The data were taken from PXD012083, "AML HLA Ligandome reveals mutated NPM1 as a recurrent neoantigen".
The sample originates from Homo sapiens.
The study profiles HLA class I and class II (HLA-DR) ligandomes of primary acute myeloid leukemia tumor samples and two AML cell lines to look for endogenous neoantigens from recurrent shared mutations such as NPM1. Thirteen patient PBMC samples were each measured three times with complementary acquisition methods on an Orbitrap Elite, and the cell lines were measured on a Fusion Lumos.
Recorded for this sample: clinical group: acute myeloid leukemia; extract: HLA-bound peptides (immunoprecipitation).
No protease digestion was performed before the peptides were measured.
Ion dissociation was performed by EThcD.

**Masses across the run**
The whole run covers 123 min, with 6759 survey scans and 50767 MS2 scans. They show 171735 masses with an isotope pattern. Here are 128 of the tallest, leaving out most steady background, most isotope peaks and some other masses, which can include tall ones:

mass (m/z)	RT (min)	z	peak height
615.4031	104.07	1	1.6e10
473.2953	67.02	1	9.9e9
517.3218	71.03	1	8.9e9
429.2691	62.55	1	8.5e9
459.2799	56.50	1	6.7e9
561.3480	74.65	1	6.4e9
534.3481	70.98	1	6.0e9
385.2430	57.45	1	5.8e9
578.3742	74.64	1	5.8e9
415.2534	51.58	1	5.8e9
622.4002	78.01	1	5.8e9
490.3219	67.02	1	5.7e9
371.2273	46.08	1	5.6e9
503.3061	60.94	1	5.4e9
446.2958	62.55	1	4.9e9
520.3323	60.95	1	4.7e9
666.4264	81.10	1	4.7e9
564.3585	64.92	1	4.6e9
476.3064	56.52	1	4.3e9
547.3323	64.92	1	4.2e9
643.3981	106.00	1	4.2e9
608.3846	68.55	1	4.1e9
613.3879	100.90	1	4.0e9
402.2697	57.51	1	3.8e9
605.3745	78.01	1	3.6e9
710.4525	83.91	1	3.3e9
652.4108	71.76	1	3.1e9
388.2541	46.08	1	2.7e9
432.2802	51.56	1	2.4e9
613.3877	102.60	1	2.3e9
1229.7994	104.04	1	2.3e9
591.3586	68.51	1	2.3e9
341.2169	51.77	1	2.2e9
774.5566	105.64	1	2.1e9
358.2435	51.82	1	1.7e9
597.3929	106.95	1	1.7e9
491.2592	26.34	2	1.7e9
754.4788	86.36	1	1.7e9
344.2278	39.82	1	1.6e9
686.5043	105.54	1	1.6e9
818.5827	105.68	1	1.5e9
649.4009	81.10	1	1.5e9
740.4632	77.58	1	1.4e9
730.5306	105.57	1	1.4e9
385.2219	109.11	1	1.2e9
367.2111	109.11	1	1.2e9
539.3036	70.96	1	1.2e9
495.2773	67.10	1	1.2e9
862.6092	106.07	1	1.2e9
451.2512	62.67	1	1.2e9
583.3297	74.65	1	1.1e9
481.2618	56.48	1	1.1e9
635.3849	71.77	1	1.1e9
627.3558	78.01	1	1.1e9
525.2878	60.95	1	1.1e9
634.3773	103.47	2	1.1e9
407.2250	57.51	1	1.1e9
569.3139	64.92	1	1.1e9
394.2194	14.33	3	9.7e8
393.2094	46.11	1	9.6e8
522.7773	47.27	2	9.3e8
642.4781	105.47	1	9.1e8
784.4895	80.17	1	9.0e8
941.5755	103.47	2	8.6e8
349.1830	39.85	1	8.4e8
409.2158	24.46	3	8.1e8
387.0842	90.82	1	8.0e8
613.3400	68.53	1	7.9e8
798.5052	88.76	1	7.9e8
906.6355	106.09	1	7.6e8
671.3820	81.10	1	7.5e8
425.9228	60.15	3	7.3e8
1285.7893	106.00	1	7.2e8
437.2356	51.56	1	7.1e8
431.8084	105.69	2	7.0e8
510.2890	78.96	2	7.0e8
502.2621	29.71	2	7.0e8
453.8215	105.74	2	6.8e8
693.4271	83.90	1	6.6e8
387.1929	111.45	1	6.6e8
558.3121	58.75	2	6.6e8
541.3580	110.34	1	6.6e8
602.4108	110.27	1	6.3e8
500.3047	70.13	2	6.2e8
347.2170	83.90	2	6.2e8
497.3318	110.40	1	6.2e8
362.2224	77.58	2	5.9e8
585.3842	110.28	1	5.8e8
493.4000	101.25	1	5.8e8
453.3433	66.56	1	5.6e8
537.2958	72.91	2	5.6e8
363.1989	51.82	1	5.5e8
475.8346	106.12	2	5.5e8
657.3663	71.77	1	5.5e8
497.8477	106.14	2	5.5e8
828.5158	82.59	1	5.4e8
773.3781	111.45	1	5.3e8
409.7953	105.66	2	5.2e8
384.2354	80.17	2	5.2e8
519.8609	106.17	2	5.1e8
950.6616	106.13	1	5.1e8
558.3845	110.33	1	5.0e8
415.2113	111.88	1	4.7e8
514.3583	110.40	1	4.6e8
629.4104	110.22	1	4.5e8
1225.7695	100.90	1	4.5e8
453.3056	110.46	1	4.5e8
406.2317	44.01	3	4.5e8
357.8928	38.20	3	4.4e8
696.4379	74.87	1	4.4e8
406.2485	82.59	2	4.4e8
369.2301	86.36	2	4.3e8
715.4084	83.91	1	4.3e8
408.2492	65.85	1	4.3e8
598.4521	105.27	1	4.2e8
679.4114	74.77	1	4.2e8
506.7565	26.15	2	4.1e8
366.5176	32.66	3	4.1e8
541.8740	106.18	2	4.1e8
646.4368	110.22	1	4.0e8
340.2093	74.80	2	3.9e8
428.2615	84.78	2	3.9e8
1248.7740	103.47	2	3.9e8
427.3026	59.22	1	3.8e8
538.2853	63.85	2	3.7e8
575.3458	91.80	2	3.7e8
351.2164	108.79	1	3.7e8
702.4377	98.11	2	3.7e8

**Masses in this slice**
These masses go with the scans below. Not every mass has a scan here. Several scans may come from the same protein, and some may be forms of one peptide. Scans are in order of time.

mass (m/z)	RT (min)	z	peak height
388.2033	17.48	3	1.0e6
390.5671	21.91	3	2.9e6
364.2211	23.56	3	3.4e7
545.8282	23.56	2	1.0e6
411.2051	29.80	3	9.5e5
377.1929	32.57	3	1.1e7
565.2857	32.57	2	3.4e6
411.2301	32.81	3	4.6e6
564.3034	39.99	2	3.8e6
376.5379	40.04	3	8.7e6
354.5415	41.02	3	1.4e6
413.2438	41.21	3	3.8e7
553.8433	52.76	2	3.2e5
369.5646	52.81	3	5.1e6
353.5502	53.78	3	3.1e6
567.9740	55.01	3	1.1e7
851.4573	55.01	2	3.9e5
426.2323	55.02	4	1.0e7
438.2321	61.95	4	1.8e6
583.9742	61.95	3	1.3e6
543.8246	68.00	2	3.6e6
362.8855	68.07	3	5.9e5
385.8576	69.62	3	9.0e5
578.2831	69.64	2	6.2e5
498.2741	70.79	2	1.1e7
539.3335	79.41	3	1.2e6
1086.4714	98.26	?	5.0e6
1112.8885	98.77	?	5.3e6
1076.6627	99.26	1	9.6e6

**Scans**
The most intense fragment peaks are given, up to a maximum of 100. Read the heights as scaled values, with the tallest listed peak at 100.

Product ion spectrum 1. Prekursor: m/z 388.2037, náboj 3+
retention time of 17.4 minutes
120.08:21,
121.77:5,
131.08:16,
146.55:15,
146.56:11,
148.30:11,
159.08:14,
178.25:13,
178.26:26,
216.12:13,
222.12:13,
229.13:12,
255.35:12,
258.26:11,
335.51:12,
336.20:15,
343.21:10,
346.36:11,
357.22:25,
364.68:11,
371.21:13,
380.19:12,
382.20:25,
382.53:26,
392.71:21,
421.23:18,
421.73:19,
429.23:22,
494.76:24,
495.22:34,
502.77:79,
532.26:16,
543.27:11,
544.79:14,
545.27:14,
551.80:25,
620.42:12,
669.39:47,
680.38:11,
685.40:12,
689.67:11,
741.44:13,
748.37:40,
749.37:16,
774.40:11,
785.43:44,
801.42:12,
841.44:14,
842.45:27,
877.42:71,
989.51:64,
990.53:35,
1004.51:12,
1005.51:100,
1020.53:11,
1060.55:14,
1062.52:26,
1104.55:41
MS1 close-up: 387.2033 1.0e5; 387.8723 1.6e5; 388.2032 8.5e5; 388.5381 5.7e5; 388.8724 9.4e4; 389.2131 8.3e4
Candidates, best first: {"SAFGDRPEKR": 0.99}
Peak identities:
  1005.51 c9
  502.77 y8 2+
  877.42 c8
  669.39 z5
  785.43 z6+H
  748.37 c7
  495.22 c5
  842.45 z7+H
  382.53 prec-NH3 3+
  382.20 prec-H2O 3+
  494.76 z8 2+
  429.23 y7 2+
  120.08 imm. F
  392.71 z6 2+
  421.73 z7 2+ M+1
  421.23 z7 2+
  131.08 a2
  841.44 z7
  159.08 b2
  1060.55 z9+H
  685.40 y5
  1004.51 y8
  380.19 c4
  335.51 y8 3+
  343.21 y5 2+

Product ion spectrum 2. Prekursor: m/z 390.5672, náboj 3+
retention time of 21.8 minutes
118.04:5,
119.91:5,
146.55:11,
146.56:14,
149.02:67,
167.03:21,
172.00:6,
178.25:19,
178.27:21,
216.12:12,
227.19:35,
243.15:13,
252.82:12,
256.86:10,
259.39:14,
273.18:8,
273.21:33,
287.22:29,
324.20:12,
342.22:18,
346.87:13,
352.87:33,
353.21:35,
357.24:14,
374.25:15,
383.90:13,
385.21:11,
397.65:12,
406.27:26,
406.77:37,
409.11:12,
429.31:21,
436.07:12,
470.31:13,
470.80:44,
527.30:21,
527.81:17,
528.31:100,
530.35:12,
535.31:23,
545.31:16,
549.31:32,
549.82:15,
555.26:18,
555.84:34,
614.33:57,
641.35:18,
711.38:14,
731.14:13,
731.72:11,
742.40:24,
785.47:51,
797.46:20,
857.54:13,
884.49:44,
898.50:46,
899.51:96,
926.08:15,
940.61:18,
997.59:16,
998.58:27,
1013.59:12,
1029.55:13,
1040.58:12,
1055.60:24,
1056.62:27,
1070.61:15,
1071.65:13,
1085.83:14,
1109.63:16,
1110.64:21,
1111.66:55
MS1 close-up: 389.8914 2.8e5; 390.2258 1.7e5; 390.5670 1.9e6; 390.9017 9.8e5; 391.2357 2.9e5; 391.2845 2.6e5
Candidates, best first: {"VRRQRVQDL": 0.99}
Peak identities:
  528.31 c8 2+
  899.51 z7+H
  614.33 z5
  898.50 z7
  470.80 c7 2+
  406.77 c6 2+
  273.21 c2
  742.40 z6
  1055.60 c8
  527.30 y8-NH3 2+
  429.31 c3
  940.61 c7
  527.81 z8 2+
  1070.61 y8
  357.24 c5 2+

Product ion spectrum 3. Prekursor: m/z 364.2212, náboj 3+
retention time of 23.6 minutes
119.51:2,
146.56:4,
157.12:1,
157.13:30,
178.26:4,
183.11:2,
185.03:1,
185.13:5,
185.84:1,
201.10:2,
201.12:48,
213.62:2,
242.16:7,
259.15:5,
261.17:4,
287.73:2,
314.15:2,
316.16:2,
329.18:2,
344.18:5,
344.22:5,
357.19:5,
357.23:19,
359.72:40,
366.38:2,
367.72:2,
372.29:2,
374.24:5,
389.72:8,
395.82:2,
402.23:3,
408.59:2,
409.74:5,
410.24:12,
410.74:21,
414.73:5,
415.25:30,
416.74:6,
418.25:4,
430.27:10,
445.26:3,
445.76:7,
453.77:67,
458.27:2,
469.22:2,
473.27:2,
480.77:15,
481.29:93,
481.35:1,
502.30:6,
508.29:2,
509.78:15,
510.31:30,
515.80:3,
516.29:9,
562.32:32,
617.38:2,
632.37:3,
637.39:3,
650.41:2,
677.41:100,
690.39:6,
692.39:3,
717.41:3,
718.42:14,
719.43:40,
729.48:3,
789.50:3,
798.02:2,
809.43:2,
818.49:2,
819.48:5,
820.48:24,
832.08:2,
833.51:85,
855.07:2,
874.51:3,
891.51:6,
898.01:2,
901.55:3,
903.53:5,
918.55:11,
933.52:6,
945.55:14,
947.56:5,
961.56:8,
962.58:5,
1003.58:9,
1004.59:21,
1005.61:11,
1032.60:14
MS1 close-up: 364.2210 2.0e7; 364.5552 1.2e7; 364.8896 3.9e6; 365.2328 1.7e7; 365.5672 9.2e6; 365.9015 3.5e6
Candidates, best first: {"ALATRFRQK": 0.99}
Peak identities:
  677.41 c6
  481.29 c8 2+
  833.51 c7
  453.77 y7 2+
  719.43 z5+H
  359.72 z5 2+
  562.32 z4
  157.13 a2
  415.25 z3
  510.31 y8 2+
  820.48 z6+H
  718.42 z5
  410.24 z6 2+
  1003.58 z8
  961.56 c8
  445.76 z7 2+
  502.30 z8 2+
  891.51 z7+H
  185.13 b2
  374.24 c4
  409.74 y6-NH3 2+
  259.15 z2
  819.48 z6
  418.25 y6 2+
  717.41 y5-NH3
  445.26 y7-NH3 2+
  367.72 y5 2+

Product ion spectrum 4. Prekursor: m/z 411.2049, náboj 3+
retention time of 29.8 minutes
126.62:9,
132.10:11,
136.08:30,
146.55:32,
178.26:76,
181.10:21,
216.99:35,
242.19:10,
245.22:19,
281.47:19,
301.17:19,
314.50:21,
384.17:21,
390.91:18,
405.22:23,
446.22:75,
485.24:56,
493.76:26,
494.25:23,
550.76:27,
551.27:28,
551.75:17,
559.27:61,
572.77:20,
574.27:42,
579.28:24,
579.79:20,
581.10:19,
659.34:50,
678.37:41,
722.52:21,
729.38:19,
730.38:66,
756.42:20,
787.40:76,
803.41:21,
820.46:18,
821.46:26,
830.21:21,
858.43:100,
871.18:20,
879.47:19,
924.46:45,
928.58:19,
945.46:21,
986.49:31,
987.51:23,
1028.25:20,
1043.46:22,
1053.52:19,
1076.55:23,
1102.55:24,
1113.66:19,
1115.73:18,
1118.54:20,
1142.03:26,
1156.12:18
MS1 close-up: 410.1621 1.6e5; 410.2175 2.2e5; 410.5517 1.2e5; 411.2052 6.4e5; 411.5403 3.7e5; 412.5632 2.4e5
Candidates, best first: {"YQHQRQQML": 0.99}
Peak identities:
  858.43 c6
  787.40 z6
  446.22 c3
  730.38 c5
  559.27 c8 2+
  485.24 b7 2+
  659.34 z5
  924.46 z7
  574.27 c4
  986.49 c7
  136.08 imm. Y
  550.76 b8 2+
  493.76 c7 2+
  181.10 c1
  803.41 y6
  1053.52 z8+H
  132.10 y1

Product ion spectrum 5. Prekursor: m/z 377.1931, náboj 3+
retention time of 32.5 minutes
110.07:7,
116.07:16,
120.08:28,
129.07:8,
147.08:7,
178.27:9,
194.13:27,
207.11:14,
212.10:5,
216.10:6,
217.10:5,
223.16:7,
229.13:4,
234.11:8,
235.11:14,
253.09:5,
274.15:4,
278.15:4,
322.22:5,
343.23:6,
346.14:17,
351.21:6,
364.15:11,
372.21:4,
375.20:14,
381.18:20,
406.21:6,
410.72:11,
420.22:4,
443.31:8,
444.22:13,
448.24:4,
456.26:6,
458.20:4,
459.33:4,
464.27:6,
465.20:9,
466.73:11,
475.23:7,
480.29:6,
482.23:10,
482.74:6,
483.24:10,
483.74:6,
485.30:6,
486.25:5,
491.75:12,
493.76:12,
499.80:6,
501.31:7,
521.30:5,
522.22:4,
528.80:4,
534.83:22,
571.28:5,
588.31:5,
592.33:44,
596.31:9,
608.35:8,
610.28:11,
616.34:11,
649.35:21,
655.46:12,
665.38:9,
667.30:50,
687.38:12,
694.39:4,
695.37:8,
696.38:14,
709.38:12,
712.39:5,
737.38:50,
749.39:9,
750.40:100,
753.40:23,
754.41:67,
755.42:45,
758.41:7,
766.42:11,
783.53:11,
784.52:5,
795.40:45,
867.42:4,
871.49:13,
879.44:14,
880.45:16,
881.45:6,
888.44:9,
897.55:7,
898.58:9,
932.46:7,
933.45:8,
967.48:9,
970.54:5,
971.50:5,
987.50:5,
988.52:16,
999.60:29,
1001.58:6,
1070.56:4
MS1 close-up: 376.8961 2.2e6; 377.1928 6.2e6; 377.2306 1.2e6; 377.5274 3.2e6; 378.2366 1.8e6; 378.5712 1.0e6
Candidates, best first: {"FSETGAGKHVP": 0.99}
Peak identities:
  750.40 z8
  667.30 c7
  795.40 c8
  592.33 z6
  120.08 imm. F
  649.35 z7
  381.18 c3
  346.14 b3-H2O
  880.45 z9+H
  116.07 y1
  375.20 y8-NH3 2+
  879.44 z9
  207.11 a2
  235.11 b2
  491.75 y10 2+
  364.15 b3
  610.28 c6
  466.73 c9 2+
  766.42 y8
  482.23 c4
  483.24 y10-NH3 2+
  967.48 z10+H
  465.20 b4
  665.38 y7
  749.39 y8-NH3
  129.07 int. GA
  933.45 c9 M+1
  608.35 y6
  110.07 imm. H
  932.46 c9
  483.74 z10 2+
  464.27 z4
  480.29 y4
  521.30 z5
  217.10 b2-H2O
  448.24 y9 2+
  522.22 b5

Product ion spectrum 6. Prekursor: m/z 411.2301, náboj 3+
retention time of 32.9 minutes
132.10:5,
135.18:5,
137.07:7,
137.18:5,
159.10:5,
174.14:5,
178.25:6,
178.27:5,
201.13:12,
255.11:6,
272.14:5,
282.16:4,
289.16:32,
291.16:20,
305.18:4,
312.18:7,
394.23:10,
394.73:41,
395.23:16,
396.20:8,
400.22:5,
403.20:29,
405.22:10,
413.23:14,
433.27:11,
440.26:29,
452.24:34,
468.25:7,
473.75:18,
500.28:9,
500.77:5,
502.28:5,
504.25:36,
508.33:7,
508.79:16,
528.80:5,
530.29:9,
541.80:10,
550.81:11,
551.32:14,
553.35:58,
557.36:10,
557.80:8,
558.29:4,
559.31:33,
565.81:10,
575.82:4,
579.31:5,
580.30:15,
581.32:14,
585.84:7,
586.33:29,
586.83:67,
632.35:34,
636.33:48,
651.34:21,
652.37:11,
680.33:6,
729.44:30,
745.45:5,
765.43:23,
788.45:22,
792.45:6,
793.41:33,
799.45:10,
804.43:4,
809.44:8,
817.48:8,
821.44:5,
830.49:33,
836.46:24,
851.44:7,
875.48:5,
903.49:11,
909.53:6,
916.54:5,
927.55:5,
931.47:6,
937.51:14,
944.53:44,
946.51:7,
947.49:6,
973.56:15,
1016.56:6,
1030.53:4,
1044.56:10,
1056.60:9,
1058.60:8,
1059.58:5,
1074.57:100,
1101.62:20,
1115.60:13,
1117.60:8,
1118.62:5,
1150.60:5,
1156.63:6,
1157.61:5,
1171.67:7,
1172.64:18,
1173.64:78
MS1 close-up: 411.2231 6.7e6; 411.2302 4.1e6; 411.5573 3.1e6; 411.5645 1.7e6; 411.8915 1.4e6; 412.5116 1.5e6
Candidates, best first: {"DRNTKRDITL": 0.99}
Peak identities:
  944.53 z8
  394.73 c6 2+
  504.25 c4
  452.24 c7 2+
  632.35 c5
  559.31 c9 2+
  830.49 z7
  289.16 c2
  729.44 z6
  403.20 c3
  788.45 c6
  508.79 c8 2+
  551.32 z9 2+ M+1
  550.81 z9 2+
  903.49 c7
  405.22 prec-H2O 3+
  541.80 b9-H2O 2+
  500.28 b8 2+
  1117.60 c9
  255.11 b2-NH3
  1016.56 c8
  745.45 y6
  132.10 y1
  272.14 b2

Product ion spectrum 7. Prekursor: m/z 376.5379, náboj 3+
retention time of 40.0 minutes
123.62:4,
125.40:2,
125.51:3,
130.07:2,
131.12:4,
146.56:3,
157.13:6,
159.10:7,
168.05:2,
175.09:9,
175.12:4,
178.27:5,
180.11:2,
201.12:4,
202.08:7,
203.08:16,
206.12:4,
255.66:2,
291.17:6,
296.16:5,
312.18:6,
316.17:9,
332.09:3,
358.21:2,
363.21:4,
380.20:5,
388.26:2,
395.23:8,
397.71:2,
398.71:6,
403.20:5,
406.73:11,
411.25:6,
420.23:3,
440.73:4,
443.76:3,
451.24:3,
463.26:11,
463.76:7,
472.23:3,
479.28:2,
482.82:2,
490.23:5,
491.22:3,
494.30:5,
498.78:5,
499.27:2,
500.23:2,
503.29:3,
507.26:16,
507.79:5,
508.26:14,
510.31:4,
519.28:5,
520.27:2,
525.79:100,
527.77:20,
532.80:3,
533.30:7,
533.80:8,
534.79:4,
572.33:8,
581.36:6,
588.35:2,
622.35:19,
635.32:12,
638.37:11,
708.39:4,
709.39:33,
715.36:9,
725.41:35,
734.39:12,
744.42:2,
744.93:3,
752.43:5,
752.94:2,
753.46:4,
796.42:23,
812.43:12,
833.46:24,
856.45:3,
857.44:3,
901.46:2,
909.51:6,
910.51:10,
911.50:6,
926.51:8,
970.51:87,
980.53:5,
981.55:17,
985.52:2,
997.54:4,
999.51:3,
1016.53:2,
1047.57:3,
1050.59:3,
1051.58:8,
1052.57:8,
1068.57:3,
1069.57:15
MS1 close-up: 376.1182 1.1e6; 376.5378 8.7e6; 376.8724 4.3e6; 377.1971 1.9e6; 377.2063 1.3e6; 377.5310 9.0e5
Candidates, best first: {"MAISSGAVVHR": 0.99}
Peak identities:
  970.51 c10
  725.41 y7
  709.39 z7
  833.46 c9
  796.42 z8
  622.35 z6
  981.55 z10+H
  203.08 b2
  507.26 c5
  812.43 y8
  635.32 c7
  734.39 c8
  463.26 y9 2+
  406.73 y8 2+
  638.37 y6
  910.51 z9+H
  175.09 a2
  316.17 b3
  395.23 z3
  159.10 z1
  312.18 y2
  411.25 y3
  581.36 y5
  909.51 z9
  398.71 z8 2+
  490.23 b5
  494.30 z4
  403.20 b4
  498.78 y10 2+
  296.16 z2
  980.53 z10
  510.31 y4
  363.21 y7 2+
  201.12 int. IS
  175.12 y1
  708.39 y7-NH3
  472.23 b5-H2O
  420.23 c4
  255.66 y4 2+

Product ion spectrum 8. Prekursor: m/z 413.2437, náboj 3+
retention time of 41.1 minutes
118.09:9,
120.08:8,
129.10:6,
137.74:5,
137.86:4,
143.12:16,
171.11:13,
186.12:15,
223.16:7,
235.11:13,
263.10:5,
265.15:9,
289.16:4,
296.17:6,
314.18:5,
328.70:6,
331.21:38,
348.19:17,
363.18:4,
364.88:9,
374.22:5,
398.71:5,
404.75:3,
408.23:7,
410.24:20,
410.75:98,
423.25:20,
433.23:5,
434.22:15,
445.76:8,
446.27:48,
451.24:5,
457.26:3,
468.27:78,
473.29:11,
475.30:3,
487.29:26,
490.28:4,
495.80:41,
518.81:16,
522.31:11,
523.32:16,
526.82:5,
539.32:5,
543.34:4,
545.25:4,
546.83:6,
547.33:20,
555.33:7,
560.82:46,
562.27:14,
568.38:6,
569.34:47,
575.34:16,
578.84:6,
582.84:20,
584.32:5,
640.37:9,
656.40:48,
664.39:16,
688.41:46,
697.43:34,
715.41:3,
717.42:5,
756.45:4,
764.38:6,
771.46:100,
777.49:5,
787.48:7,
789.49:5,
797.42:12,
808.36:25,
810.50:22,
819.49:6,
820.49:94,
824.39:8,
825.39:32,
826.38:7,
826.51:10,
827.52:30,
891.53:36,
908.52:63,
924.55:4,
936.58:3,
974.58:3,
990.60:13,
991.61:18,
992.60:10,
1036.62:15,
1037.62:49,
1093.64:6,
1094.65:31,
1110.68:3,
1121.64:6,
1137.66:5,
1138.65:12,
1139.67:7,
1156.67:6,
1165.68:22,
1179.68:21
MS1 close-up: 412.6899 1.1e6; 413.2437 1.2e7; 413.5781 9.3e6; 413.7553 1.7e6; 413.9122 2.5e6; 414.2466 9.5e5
Candidates, best first: {"GAGKHVPRAVFV": 0.99}
Peak identities:
  771.46 z7
  410.75 c8 2+
  820.49 c8
  468.27 c5
  908.52 z8
  1037.62 z9+H
  446.27 c9 2+
  569.34 c11 2+
  560.82 b11 2+
  688.41 y6
  495.80 c10 2+
  331.21 c4
  891.53 c9
  1094.65 z10+H
  487.29 b10 2+
  1165.68 z11+H
  547.33 z10 2+
  423.25 a5
  582.84 z11 2+
  664.39 c7
  143.12 int. AV-CO
  575.34 z5
  518.81 z9 2+
  1036.62 z9
  186.12 int. GK
  171.11 int. AV
  990.60 c10
  118.09 y1
  265.15 y2
  120.08 imm. F
  555.33 y10 2+
  787.48 y7
  1093.64 z10
  819.49 c8-H
  296.17 b4-H2O
  451.24 b5
  433.23 b5-H2O
  314.18 b4
  1137.66 c11
  924.55 y8

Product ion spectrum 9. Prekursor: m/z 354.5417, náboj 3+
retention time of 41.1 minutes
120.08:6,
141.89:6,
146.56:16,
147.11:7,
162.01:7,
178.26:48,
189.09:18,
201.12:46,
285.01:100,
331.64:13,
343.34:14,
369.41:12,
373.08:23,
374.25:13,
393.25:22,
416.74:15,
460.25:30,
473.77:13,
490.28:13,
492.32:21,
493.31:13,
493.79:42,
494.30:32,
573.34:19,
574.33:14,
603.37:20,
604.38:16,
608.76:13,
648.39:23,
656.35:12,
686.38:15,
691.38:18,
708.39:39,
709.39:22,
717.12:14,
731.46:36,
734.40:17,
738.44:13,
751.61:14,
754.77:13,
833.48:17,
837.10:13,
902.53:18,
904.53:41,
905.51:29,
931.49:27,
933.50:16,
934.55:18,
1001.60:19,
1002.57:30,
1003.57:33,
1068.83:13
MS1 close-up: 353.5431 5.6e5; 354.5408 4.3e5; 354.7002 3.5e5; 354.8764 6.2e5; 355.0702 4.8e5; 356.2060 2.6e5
Candidates, best first: {"EQGKIFIAR": 0.95}
Peak identities:
  904.53 c8
  731.46 z6
  460.25 c4
  603.37 z5
  573.34 c5
  833.48 c7
  604.38 z5+H
  374.25 y6 2+
  490.28 z4
  120.08 imm. F

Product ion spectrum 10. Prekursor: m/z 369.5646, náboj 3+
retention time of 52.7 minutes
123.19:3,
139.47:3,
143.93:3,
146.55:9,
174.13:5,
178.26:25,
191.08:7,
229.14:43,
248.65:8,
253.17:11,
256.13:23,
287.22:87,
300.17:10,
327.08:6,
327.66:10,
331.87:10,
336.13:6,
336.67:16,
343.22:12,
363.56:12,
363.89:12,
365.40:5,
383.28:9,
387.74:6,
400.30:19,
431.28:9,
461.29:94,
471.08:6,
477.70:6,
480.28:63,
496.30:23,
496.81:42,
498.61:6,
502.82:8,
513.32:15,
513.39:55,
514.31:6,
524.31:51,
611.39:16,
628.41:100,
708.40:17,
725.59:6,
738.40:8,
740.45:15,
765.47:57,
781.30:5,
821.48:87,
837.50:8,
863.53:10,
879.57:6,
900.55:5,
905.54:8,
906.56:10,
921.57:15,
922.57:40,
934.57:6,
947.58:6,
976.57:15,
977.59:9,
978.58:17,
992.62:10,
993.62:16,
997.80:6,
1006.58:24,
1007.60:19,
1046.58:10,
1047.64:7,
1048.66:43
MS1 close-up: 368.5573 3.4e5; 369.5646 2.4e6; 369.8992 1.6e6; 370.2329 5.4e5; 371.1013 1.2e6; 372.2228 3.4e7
Candidates, best first: {"LRLLDHRAL": 0.99}
Peak identities:
  628.41 c5
  461.29 c7 2+
  287.22 c2
  821.48 z7
  480.28 z4
  765.47 c6
  513.39 c4
  496.81 c8 2+
  496.30 y4
  400.30 c3
  978.58 z8+H
  708.40 z6
  611.39 b5
  921.57 c7
  976.57 y8-NH3
  343.22 z3
  363.89 prec-NH3 3+
  363.56 prec-H2O 3+
  253.17 b2-NH3
  331.87 y8 3+
  992.62 c8
  383.28 b3
  977.59 z8
  248.65 y4 2+
  837.50 y7

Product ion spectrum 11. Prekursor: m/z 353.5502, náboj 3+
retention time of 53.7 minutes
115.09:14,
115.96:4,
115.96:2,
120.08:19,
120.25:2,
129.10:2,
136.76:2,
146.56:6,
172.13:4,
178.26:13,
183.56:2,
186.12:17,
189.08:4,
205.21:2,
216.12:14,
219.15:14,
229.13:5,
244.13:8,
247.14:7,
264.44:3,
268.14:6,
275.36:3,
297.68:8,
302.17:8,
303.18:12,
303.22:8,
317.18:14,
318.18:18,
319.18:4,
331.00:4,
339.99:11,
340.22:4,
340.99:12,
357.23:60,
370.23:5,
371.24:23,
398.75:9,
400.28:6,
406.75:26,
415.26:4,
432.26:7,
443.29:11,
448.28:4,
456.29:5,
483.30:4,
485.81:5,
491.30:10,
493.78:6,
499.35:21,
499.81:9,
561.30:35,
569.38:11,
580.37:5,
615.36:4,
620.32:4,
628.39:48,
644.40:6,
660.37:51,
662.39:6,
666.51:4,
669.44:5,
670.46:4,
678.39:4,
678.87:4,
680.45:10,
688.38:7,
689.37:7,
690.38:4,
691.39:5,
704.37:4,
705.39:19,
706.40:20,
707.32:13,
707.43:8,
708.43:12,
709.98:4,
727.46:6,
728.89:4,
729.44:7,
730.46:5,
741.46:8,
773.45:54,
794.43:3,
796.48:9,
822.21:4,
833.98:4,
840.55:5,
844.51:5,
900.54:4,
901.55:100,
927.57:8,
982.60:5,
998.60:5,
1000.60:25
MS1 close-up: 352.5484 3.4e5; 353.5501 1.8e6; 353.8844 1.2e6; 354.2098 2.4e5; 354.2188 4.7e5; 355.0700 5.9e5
Candidates, best first: {"FVAPEVLKR": 0.99}
Peak identities:
  901.55 c8
  773.45 c7
  660.37 c6
  628.39 z5
  561.30 c5
  406.75 y7 2+
  371.24 y6 2+
  499.35 z4
  120.08 imm. F
  318.18 b3
  219.15 a2
  796.48 z7
  398.75 z7 2+
  303.22 y2
  741.46 y6
  247.14 b2
  432.26 c4
  644.40 y5
  400.28 z3
  229.13 b2-H2O
  456.29 y8 2+
  900.54 c8-H
  448.28 z8 2+

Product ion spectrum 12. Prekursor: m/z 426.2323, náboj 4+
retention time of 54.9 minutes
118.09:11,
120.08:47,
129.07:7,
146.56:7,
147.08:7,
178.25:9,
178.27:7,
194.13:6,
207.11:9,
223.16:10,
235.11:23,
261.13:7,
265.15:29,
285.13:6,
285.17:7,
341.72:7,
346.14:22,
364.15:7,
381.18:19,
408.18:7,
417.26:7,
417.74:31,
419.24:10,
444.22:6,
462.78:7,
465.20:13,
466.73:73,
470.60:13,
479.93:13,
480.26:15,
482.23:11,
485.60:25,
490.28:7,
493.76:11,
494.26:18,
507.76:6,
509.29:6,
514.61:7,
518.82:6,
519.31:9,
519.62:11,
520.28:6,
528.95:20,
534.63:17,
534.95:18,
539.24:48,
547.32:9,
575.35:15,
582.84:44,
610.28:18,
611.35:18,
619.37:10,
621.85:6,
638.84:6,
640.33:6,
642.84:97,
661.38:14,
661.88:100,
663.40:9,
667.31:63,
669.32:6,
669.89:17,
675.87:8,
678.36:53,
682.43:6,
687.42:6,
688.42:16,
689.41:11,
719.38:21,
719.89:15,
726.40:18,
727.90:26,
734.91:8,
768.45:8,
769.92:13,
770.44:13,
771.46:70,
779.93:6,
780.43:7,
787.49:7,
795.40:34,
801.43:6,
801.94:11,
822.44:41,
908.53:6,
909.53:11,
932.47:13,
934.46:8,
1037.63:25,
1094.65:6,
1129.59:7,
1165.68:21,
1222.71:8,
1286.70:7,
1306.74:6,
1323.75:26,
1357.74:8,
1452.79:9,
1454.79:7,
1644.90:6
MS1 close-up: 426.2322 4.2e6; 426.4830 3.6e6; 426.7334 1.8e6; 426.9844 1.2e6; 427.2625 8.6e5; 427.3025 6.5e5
Compared with scan 8, the neutral mass is about 464.19 Da heavier. Shared peaks include that scan's y6, y7, z5, z7, z8, z9 2+, z10 2+ and z11 2+. Moved by the same mass, divided by the ion's charge: scan 8's b10 2+ to 719.38 (b14 2+ here), c4 to 795.40 (c8 here), c5 to 932.47 (c9 here), c8 2+ to 642.84 (c12 2+ here), c9 2+ to 678.36 (c13 2+ here).
Candidates, best first: {"FSETGAGKHVPRAVFV": 0.99}
Peak identities:
  661.88 z13 2+
  642.84 c12 2+
  466.73 c9 2+
  771.46 z7
  667.31 c7
  678.36 c13 2+
  539.24 c5
  120.08 imm. F
  582.84 z11 2+
  795.40 c8
  265.15 y2
  727.90 c14 2+
  1323.75 z13+H
  1037.63 z9+H
  485.60 c14 3+
  235.11 b2
  346.14 b3-H2O
  1165.68 z11+H
  719.38 b14 2+
  528.95 b15 3+
  381.18 c3
  610.28 c6
  726.40 z14 2+
  611.35 z12 2+
  669.89 y13 2+
  534.63 c15 3+
  688.42 y6
  480.26 b14 3+ M+1
  575.35 z5
  661.38 y13-NH3 2+
  769.92 z15 2+
  479.93 b14 3+
  932.47 c9
  465.20 b4
  482.23 c4
  118.09 y1
  909.53 z8+H
  801.94 c15 2+ M+1
  619.37 y12 2+
  419.24 z4
  207.11 a2
  547.32 z10 2+
  1222.71 z12+H
  787.49 y7
  364.15 b3
  129.07 int. GA
  1454.79 c14
  462.78 y8 2+
  908.53 z8
  518.82 z9 2+
  801.43 c15 2+
  1094.65 z10+H
  507.76 b10 2+

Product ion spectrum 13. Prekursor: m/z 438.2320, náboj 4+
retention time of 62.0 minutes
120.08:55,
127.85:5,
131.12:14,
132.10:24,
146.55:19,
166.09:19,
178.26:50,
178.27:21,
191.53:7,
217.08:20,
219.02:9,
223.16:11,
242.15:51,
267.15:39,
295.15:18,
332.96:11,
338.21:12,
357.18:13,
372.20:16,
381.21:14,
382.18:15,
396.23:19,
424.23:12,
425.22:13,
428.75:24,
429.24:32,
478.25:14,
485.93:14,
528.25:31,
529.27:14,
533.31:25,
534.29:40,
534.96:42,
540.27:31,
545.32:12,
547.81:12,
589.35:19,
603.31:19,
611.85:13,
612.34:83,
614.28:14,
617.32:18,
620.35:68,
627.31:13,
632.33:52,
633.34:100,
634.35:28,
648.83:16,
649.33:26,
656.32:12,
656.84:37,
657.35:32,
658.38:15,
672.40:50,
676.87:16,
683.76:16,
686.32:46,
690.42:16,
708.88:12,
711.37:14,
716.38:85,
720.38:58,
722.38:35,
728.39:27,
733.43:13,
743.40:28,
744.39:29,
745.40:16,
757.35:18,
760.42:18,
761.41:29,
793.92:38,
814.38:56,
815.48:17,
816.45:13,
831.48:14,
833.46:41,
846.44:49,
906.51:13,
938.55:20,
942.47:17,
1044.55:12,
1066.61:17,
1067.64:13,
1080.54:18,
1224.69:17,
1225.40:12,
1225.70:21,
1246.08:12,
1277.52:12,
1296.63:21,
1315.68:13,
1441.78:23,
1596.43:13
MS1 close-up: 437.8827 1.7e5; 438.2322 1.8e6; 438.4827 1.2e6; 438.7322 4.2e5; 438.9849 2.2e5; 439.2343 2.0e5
Candidates, best first: {"FFSETGAGKHVPRAVF": 0.99}
Peak identities:
  716.38 c13 2+
  612.34 z12 2+
  620.35 y12 2+
  720.38 z14 2+
  814.38 c8
  120.08 imm. F
  672.40 z6
  686.32 c6
  534.96 y15 3+
  267.15 a2
  793.92 z15 2+
  528.25 c4
  540.27 c10 2+
  743.40 b14 2+
  728.39 y14 2+
  533.31 z10 2+
  1225.70 z12+H M+1
  589.35 y5
  166.09 y1
  295.15 b2
  757.35 c7
  1224.69 z12+H
  942.47 c9
  676.87 z13 2+
  382.18 b3
  485.93 y14 3+
  611.85 y12-NH3 2+

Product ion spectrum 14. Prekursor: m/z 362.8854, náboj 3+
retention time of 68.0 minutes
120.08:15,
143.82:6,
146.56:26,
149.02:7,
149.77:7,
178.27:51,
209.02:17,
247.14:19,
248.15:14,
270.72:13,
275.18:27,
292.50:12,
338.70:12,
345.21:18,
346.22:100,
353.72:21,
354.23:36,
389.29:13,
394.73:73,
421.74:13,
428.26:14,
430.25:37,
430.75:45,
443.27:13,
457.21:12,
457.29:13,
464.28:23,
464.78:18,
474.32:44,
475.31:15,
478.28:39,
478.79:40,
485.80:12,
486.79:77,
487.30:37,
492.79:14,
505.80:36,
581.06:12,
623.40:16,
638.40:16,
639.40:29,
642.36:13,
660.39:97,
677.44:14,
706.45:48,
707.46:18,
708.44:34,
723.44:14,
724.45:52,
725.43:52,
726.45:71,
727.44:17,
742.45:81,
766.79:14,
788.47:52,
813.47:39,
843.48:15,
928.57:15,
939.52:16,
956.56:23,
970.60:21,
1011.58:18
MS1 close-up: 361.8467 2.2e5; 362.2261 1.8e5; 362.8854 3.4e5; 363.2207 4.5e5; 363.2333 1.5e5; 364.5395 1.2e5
Candidates, best first: {"TRAKWQALL": 0.99}
Peak identities:
  346.22 c3
  660.39 c5
  742.45 z6
  486.79 c8 2+
  394.73 c6 2+
  474.32 c4
  813.47 z7
  478.28 b8 2+
  430.25 c7 2+
  275.18 c2
  345.21 c3-H
  428.26 z4
  421.74 b7 2+
  457.29 b4

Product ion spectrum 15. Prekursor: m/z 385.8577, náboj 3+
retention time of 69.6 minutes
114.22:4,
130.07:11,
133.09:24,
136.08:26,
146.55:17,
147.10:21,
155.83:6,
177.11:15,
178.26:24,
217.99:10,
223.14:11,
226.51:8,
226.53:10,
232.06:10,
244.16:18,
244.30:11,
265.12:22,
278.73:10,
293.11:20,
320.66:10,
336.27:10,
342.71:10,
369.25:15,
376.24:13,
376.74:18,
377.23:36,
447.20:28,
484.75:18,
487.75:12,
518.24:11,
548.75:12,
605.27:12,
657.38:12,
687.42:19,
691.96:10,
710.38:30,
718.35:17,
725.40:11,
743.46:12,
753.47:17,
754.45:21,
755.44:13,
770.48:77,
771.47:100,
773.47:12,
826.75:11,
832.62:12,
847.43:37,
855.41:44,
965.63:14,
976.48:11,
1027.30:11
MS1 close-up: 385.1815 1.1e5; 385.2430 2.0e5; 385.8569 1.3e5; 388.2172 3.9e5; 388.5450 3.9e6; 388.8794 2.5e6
Candidates, best first: {"YEHASIHLW": 0.99}
Peak identities:
  855.41 c7
  847.43 z7
  710.38 z6
  447.20 c3
  136.08 imm. Y
  265.12 a2
  293.11 b2
  484.75 c8 2+
  718.35 c6
  605.27 c5
  487.75 y8-H2O 2+
  976.48 z8
  518.24 c4

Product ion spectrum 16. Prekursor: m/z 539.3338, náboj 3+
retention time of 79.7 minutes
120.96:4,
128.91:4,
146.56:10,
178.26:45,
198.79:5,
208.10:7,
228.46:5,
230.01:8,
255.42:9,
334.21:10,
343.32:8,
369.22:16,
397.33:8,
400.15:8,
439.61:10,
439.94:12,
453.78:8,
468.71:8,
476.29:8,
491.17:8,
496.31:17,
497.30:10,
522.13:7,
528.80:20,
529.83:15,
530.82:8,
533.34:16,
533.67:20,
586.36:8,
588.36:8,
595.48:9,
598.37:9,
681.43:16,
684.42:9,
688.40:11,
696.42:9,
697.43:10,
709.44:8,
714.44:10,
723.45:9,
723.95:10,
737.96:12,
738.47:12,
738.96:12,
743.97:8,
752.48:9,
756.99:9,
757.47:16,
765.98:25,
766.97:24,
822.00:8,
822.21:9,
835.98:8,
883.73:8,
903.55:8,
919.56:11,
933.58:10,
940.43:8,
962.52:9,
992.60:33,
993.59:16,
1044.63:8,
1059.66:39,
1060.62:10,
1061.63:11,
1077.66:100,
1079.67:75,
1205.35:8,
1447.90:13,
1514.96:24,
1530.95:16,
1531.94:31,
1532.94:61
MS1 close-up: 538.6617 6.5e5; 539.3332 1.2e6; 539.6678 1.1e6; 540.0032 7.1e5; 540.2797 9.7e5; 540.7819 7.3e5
Candidates, best first: unknown

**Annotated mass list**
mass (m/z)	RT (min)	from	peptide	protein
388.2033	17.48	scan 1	SAFGDRPEKR	SEC16A
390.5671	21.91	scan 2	VRRQRVQDL	CAPRIN1
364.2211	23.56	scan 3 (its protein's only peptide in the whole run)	ALATRFRQK	TNFAIP8L2 (rests on one peptide)
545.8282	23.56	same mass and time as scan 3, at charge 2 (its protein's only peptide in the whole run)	ALATRFRQK	TNFAIP8L2 (rests on one peptide)
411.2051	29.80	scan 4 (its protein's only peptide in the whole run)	YQHQRQQML	NPDC1 (rests on one peptide)
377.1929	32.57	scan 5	FSETGAGKHVP	TUBA1A (or a close relative)
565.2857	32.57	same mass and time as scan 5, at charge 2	FSETGAGKHVP	TUBA1A (or a close relative)
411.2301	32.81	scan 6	DRNTKRDITL	PPP2R2A
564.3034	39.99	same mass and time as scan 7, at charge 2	MAISSGAVVHR	KLF16
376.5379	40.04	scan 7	MAISSGAVVHR	KLF16
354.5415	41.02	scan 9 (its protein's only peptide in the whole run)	EQGKIFIAR	SOAT1 (rests on one peptide)
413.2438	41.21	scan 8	GAGKHVPRAVFV	TUBA1A (or a close relative)
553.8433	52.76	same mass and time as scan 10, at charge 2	LRLLDHRAL	IL17RA
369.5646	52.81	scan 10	LRLLDHRAL	IL17RA
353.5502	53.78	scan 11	FVAPEVLKR	RPS6KA1 (or a close relative)
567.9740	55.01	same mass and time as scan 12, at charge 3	FSETGAGKHVPRAVFV	TUBA1A (or a close relative)
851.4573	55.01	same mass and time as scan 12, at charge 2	FSETGAGKHVPRAVFV	TUBA1A (or a close relative)
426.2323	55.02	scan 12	FSETGAGKHVPRAVFV	TUBA1A (or a close relative)
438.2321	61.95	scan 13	FFSETGAGKHVPRAVF	TUBA1A (or a close relative)
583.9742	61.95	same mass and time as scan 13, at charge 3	FFSETGAGKHVPRAVF	TUBA1A (or a close relative)
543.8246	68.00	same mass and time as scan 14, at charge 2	TRAKWQALL	IL17RA
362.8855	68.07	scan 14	TRAKWQALL	IL17RA
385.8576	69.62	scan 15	YEHASIHLW	CAPRIN1
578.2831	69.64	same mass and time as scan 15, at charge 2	YEHASIHLW	CAPRIN1
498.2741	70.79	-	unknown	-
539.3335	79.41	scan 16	unknown	-
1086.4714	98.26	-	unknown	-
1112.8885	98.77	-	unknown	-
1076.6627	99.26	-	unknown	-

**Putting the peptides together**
- Scans 2 and 15: 2 peptides of Caprin-1 (CAPRIN1, Q14444). These scans cover residues 207-215 and 354-362 of its 709 residues.
- Scans 5, 8, 12 and 13: 4 peptides of Tubulin alpha-1A chain (TUBA1A, Q71U36). These scans cover residues 52-68 of its 451 residues. Each could also come from a close relative.
- Scans 10 and 14: 2 peptides of Interleukin-17 receptor A (IL17RA, Q96F46). These scans cover residues 33-41 and 451-459 of its 866 residues.